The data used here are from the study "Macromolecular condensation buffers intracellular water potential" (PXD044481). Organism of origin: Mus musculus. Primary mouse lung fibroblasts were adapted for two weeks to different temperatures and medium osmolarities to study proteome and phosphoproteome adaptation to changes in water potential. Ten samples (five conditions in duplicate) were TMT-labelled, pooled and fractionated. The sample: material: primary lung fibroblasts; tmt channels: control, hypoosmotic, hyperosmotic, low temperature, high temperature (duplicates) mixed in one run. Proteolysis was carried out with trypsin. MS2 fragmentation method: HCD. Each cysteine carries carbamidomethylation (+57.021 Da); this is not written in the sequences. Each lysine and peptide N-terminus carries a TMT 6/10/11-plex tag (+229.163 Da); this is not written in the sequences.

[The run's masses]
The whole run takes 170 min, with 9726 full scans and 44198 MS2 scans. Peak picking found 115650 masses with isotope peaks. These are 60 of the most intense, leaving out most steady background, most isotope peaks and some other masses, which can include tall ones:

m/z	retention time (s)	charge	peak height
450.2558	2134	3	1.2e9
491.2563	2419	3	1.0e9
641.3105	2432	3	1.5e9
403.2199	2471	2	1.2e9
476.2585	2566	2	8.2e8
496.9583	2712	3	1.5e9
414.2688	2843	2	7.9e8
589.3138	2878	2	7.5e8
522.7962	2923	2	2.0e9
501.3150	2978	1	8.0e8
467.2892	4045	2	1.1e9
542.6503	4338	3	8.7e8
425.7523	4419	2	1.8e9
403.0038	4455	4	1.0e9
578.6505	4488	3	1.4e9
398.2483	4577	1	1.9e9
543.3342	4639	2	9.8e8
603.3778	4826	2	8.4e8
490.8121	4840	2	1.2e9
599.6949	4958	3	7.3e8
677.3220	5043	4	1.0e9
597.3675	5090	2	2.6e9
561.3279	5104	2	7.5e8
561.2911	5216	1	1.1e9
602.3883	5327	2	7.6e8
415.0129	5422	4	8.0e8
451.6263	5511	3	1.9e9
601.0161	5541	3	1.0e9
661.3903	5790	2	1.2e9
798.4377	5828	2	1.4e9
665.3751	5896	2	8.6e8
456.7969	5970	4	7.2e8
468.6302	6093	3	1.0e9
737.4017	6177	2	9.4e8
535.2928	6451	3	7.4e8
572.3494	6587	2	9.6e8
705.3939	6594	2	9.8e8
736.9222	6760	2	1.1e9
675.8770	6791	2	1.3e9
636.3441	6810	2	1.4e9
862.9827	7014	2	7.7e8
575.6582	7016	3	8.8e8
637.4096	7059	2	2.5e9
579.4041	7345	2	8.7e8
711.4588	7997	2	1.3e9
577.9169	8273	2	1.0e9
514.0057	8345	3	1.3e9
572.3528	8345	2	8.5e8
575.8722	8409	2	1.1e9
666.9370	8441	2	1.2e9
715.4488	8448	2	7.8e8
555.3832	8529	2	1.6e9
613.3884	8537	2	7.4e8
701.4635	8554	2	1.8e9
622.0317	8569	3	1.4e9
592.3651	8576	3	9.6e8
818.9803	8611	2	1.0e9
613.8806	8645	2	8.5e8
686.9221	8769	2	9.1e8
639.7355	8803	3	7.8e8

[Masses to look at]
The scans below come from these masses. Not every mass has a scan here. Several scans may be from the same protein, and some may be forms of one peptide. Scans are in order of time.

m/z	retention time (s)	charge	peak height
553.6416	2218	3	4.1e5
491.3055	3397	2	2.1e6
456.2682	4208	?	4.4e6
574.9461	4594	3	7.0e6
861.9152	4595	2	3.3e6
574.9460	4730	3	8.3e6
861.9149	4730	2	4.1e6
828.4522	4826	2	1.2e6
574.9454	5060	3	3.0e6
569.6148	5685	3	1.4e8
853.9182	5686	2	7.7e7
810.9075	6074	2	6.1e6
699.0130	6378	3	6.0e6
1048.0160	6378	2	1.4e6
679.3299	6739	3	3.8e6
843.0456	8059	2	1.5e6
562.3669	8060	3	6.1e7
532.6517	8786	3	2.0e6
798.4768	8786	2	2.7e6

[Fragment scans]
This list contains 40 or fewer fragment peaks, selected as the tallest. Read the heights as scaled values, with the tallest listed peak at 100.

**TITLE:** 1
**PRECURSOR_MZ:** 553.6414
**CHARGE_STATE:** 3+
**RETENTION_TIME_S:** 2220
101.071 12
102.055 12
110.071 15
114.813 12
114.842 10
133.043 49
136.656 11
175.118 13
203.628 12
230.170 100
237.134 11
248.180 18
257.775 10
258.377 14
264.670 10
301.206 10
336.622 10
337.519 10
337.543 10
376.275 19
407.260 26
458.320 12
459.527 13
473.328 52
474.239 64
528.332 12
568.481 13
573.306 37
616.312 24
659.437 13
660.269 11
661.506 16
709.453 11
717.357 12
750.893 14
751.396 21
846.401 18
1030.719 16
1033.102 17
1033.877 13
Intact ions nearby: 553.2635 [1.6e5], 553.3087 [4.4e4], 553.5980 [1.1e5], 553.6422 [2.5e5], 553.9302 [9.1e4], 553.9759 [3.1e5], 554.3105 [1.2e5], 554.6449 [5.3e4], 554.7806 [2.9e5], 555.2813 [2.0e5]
Annotated peaks:
376.275 → y1+
473.328 → y2+
407.260 → y5++
301.206 → b1+
616.312 → b4+
717.357 → b5+
846.401 → b6+
709.453 → y4-NH3+
102.055 → E immonium
230.170 → cleaved tag
Likeliest peptide: AEGETESPRPK, near certain

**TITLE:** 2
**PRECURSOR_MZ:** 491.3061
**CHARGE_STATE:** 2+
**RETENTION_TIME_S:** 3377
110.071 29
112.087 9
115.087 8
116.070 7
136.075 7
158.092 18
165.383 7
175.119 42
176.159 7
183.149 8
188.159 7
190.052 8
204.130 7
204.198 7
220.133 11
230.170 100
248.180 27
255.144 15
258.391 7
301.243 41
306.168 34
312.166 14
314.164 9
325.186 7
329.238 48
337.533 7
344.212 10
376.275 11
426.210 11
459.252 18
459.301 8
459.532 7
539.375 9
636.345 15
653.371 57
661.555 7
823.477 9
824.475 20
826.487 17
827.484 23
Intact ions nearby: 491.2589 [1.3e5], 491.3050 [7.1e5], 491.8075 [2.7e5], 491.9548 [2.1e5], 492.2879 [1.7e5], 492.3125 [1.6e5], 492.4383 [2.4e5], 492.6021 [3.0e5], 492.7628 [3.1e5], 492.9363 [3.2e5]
Annotated peaks:
175.119 → y1+
653.371 → y6+
329.238 → b1+
539.375 → b3+
158.092 → y1-NH3+
255.144 → y2-NH3+
312.166 → y3-NH3+
426.210 → y4-NH3+
636.345 → y6-NH3+
301.243 → a1+
325.186 → internal PLN
112.087 → R-NH3 immonium
230.170 → cleaved tag
Likeliest peptide: VPLNGPR, very likely

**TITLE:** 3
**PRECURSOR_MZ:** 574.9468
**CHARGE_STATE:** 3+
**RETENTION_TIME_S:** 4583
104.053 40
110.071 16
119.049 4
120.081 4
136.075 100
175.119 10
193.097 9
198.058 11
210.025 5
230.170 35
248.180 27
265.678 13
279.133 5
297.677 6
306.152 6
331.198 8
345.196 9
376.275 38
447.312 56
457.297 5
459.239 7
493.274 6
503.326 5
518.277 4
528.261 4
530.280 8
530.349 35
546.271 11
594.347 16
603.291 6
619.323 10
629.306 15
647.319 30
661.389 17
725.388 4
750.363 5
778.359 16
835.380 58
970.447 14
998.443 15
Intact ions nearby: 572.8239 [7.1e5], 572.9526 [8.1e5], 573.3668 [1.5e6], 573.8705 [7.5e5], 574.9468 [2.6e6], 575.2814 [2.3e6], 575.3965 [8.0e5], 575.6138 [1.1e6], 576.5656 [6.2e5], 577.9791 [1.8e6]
Annotated peaks:
376.275 → y1+
447.312 → y2+
594.347 → y3+
297.677 → y3++
725.388 → y4+
345.196 → b1+
459.239 → b2+
546.271 → b3+
647.319 → b4+
778.359 → b5+
835.380 → b6+
998.443 → b7+
530.349 → y3-CH4SO+
265.678 → y3-CH4SO++
661.389 → y4-CH4SO+
528.261 → b3-H2O+
629.306 → b4-H2O+
518.277 → a3+
619.323 → a4+
750.363 → a5+
970.447 → a7+
104.053 → M immonium
136.075 → Y immonium
230.170 → cleaved tag
Likeliest peptide: DNSTMGYMM[Oxidation]AK, near certain

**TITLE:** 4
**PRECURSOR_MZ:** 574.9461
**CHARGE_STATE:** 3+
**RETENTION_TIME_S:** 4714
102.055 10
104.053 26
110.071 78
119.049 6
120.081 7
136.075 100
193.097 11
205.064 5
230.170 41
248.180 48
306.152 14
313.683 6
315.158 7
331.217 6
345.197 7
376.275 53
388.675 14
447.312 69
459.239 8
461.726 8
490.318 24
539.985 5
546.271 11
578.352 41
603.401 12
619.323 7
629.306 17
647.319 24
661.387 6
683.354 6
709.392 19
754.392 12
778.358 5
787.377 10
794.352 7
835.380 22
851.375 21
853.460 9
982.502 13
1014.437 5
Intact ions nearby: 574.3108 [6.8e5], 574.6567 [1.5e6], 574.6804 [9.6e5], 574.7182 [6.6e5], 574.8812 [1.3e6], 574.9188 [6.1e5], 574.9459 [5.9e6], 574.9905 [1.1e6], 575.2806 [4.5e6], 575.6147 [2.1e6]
The same precursor as scan 3, but 2 min later. A modification may sit on another residue here, which would move the fragments between the two sites. Shared peaks include scan 3's b1+, b2+, b3+, b4+, y1+ and y2+.
Annotated peaks:
376.275 → y1+
447.312 → y2+
578.352 → y3+
709.392 → y4+
345.197 → b1+
459.239 → b2+
546.271 → b3+
647.319 → b4+
794.352 → b5+
851.375 → b6+
1014.437 → b7+
629.306 → b4-H2O+
787.377 → b6-CH4SO+
619.323 → a4+
205.064 → internal M[Oxidation]G
104.053 → M immonium
136.075 → Y immonium
230.170 → cleaved tag
Likeliest peptide: DNSTM[Oxidation]GYMMAK, near certain

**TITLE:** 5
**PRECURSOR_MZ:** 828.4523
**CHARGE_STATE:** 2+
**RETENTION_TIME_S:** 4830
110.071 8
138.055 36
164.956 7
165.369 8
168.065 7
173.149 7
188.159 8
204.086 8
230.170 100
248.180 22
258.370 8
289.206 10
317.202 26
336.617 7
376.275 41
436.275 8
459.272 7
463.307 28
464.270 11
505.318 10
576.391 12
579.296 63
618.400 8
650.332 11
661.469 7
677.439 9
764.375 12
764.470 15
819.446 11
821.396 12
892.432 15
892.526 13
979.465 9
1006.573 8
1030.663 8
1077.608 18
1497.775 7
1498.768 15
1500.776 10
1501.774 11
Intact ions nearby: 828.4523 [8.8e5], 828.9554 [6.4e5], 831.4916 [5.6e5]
Annotated peaks:
376.275 → y1+
463.307 → y2+
576.391 → y3+
677.439 → y4+
764.470 → y5+
892.526 → y7+
1006.573 → y8+
1077.608 → y9+
317.202 → b1+
464.270 → b2+
579.296 → b3+
650.332 → b4+
764.375 → b5+
821.396 → b6+
892.432 → b7+
979.465 → b8+
289.206 → a1+
436.275 → a2+
819.446 → precursor-H2O++
230.170 → cleaved tag
Likeliest peptide: SFDANGASTLSK, near certain

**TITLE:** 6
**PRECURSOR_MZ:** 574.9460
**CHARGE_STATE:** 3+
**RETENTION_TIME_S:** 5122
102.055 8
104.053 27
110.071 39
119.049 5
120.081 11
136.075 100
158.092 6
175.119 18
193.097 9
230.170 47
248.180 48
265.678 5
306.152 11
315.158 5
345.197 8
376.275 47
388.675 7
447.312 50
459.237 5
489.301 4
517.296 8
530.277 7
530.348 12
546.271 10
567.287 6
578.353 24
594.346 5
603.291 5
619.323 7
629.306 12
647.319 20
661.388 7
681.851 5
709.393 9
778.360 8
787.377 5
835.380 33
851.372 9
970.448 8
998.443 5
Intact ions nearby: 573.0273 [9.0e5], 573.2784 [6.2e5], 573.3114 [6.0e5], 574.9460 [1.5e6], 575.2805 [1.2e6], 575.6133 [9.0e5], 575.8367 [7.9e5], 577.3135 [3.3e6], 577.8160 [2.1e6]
The same precursor as scan 4, but 7 min later. A modification may sit on another residue here, which would move the fragments between the two sites. Recurring here: scan 4's b1+, b2+, b3+, b4+, y1+, y2+ and y3+.
Annotated peaks:
376.275 → y1+
447.312 → y2+
578.353 → y3+
345.197 → b1+
459.237 → b2+
546.271 → b3+
647.319 → b4+
778.360 → b5+
835.380 → b6+
998.443 → b7+
661.388 → y4-CH4SO+
629.306 → b4-H2O+
619.323 → a4+
970.448 → a7+
104.053 → M immonium
136.075 → Y immonium
230.170 → cleaved tag
Likeliest peptide: DNSTMGYM[Oxidation]MAK, likely; else DNSTMGYMM[Oxidation]AK, long shot

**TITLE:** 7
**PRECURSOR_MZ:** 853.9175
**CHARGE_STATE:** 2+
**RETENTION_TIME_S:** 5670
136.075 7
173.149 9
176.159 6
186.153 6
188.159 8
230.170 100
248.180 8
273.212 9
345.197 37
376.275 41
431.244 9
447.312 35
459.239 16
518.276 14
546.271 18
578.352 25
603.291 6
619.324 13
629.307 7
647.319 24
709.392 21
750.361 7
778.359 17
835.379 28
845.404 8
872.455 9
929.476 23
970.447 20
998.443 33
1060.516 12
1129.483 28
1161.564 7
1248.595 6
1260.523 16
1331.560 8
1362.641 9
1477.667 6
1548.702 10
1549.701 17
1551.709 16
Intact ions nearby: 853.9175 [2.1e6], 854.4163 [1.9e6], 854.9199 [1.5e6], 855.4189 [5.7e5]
Against scan 4, this peptide measures about 16.00 Da lighter. The peaks in common include that scan's b1+, b2+, b3+, b4+, y1+, y2+, y3+ and y4+. Shifted by that mass: scan 4's b5+ to 778.359, b6+ to 835.379, b7+ to 998.443.
Annotated peaks:
376.275 → y1+
447.312 → y2+
578.352 → y3+
709.392 → y4+
872.455 → y5+
929.476 → y6+
1060.516 → y7+
1161.564 → y8+
1248.595 → y9+
1362.641 → y10+
345.197 → b1+
459.239 → b2+
546.271 → b3+
647.319 → b4+
778.359 → b5+
835.379 → b6+
998.443 → b7+
1129.483 → b8+
1260.523 → b9+
1331.560 → b10+
629.307 → b4-H2O+
431.244 → a2+
518.276 → a3+
619.324 → a4+
750.361 → a5+
970.447 → a7+
845.404 → precursor-NH3++
136.075 → Y immonium
230.170 → cleaved tag
Likeliest peptide: DNSTMGYMMAK, near certain

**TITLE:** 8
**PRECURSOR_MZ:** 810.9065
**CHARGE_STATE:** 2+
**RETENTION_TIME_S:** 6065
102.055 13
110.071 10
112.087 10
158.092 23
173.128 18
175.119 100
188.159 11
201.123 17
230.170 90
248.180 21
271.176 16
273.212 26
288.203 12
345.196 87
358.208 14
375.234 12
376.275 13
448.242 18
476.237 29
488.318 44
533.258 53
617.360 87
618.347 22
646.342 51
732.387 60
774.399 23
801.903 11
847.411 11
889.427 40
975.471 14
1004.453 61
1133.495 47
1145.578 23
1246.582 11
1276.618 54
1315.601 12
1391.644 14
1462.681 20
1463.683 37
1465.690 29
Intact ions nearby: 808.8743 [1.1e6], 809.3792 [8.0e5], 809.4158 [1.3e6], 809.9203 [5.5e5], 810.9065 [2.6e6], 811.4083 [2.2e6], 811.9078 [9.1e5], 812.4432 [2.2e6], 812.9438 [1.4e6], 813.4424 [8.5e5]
Annotated peaks:
175.119 → y1+
288.203 → y2+
375.234 → y3+
488.318 → y4+
617.360 → y5+
732.387 → y6+
847.411 → y7+
975.471 → y8+
1145.578 → y10+
1276.618 → y11+
345.196 → b1+
476.237 → b2+
533.258 → b3+
646.342 → b4+
774.399 → b5+
889.427 → b6+
1004.453 → b7+
1133.495 → b8+
1246.582 → b9+
158.092 → y1-NH3+
271.176 → y2-NH3+
358.208 → y3-NH3+
1315.601 → b10-H2O+
448.242 → a2+
618.347 → a4+
801.903 → precursor-H2O++
173.128 → internal LS-CO
201.123 → internal LS
102.055 → E immonium
112.087 → R-NH3 immonium
230.170 → cleaved tag
Likeliest peptide: DMGIQDDELSLR, near certain

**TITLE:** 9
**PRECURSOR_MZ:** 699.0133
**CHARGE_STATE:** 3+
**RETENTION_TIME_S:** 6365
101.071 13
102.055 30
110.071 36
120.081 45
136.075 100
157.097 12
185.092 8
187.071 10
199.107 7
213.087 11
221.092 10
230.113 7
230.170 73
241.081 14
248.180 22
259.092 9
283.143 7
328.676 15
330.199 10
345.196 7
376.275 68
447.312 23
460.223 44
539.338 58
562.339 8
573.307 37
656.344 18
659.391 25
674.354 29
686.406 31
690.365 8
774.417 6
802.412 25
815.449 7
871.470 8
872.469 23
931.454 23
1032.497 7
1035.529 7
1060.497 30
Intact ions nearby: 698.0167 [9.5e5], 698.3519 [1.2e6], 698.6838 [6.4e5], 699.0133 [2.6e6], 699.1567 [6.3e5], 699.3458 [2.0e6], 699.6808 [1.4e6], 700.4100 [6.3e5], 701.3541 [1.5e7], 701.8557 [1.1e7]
Annotated peaks:
376.275 → y1+
539.338 → y2+
686.406 → y3+
815.449 → y4+
872.469 → y5+
1035.529 → y6+
345.196 → b1+
460.223 → b2+
573.307 → b3+
674.354 → b4+
802.412 → b5+
931.454 → b6+
1060.497 → b7+
656.344 → b4-H2O+
774.417 → a5+
1032.497 → a7+
187.071 → internal GE
221.092 → internal YG
230.113 → internal TQ
241.081 → internal EE-H2O
259.092 → internal EE
101.071 → Q immonium
102.055 → E immonium
120.081 → F immonium
136.075 → Y immonium
230.170 → cleaved tag
Likeliest peptide: DDITQEEYGEFYK, near certain

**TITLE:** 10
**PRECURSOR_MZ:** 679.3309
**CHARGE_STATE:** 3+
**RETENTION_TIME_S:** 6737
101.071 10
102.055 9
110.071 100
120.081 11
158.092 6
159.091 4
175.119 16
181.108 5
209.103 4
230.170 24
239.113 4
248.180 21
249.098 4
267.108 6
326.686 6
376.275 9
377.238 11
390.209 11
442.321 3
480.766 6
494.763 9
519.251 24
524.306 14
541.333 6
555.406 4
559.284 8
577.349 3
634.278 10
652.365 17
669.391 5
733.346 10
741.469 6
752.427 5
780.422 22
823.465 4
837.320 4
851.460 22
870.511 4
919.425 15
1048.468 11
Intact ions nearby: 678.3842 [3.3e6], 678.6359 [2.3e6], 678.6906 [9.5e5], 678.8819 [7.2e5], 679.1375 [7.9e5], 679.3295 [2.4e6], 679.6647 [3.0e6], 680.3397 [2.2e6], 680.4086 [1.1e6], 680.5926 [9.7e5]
Annotated peaks:
175.119 → y1+
390.209 → y4+
519.251 → y5+
634.278 → y6+
733.346 → y7+
919.425 → y8+
1048.468 → y9+
377.238 → b1+
524.306 → b2+
652.365 → b3+
780.422 → b4+
851.460 → b5+
494.763 → b6++
559.284 → b7++
158.092 → y1-NH3+
752.427 → a4+
823.465 → a5+
181.108 → internal AH-CO
209.103 → internal AH
239.113 → internal HE-CO
249.098 → internal HE-H2O
267.108 → internal HE
101.071 → Q immonium
102.055 → E immonium
110.071 → H immonium
120.081 → F immonium
159.091 → W immonium
230.170 → cleaved tag
Likeliest peptide: FFQQAHEWVDEGSAR, near certain

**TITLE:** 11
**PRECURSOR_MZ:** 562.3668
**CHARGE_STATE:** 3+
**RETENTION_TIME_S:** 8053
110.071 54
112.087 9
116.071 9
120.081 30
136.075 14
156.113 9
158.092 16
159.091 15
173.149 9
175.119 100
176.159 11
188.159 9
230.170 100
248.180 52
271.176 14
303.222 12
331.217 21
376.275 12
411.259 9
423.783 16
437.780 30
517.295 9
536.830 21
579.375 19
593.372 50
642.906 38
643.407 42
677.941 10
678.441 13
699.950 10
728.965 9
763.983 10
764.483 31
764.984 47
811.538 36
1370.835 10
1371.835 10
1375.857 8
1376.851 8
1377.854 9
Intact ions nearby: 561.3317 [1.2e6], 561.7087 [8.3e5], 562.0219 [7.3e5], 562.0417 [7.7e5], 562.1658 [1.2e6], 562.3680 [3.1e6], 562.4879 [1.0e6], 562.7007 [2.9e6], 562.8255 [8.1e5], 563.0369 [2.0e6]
Annotated peaks:
175.119 → y1+
811.538 → y7+
677.941 → y9++
331.217 → b1+
517.295 → b2+
437.780 → b3++
536.830 → b5++
593.372 → b6++
642.906 → b7++
158.092 → y1-NH3+
271.176 → y2-NH3+
303.222 → a1+
411.259 → internal PTLV
112.087 → R-NH3 immonium
159.091 → W immonium
230.170 → cleaved tag
643.407 → b7++ 13C
678.441 → y9++ 13C
Likeliest peptide: TWKPTLVILR, near certain

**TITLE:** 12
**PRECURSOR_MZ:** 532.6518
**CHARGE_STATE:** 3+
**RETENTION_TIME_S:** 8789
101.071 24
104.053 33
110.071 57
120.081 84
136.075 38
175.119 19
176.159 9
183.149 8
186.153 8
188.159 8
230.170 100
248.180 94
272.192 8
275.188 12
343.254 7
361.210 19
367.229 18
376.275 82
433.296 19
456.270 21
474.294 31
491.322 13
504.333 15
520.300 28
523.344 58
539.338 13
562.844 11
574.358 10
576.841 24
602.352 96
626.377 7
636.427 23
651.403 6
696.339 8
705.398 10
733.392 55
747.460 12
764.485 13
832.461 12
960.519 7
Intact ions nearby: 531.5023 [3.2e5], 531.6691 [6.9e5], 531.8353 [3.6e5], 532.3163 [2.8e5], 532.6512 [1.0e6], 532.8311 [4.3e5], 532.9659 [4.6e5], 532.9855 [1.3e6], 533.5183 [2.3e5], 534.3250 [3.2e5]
Annotated peaks:
376.275 → y1+
523.344 → y2+
636.427 → y3+
764.485 → y4+
361.210 → b1+
474.294 → b2+
602.352 → b3+
733.392 → b4+
832.461 → b5+
960.519 → b6+
747.460 → y4-NH3+
574.358 → a3+
705.398 → a4+
101.071 → Q immonium
104.053 → M immonium
120.081 → F immonium
230.170 → cleaved tag
Likeliest peptide: MLQMVQLFK, near certain

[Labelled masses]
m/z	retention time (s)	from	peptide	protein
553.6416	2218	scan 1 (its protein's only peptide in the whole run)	AEGETESPRPK	Insig2 (rests on one peptide)
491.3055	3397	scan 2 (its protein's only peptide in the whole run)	VPLNGPR	Prmt7 (rests on one peptide)
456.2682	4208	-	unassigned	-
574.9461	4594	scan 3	DNSTMGYMM[Oxidation]AK	Hsp90ab1
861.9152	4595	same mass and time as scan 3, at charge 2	DNSTMGYMM[Oxidation]AK	Hsp90ab1
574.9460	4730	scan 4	DNSTM[Oxidation]GYMMAK	Hsp90ab1
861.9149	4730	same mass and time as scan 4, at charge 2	DNSTM[Oxidation]GYMMAK	Hsp90ab1
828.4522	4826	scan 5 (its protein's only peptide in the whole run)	SFDANGASTLSK	Wac (rests on one peptide)
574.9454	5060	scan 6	DNSTMGYM[Oxidation]MAK (site uncertain)	Hsp90ab1
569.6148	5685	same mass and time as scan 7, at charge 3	DNSTMGYMMAK	Hsp90ab1
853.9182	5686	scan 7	DNSTMGYMMAK	Hsp90ab1
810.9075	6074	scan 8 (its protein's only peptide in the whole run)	DMGIQDDELSLR	Ubl7 (rests on one peptide)
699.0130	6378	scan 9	DDITQEEYGEFYK	Hsp90ab1
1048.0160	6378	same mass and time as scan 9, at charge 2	DDITQEEYGEFYK	Hsp90ab1
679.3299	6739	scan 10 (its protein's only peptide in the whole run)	FFQQAHEWVDEGSAR	Arhgef40 (rests on one peptide)
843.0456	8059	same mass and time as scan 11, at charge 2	TWKPTLVILR	Arpc1b
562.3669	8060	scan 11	TWKPTLVILR	Arpc1b
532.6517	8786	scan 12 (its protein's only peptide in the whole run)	MLQMVQLFK	Sestd1 (rests on one peptide)
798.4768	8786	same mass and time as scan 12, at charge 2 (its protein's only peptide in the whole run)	MLQMVQLFK	Sestd1 (rests on one peptide)

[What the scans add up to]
- Scans 3, 4, 6, 7 and 9: 2 peptides of Heat shock protein HSP 90-beta (Hsp90ab1, P11499). These scans cover residues 294-306 and 613-623 of its 724 residues.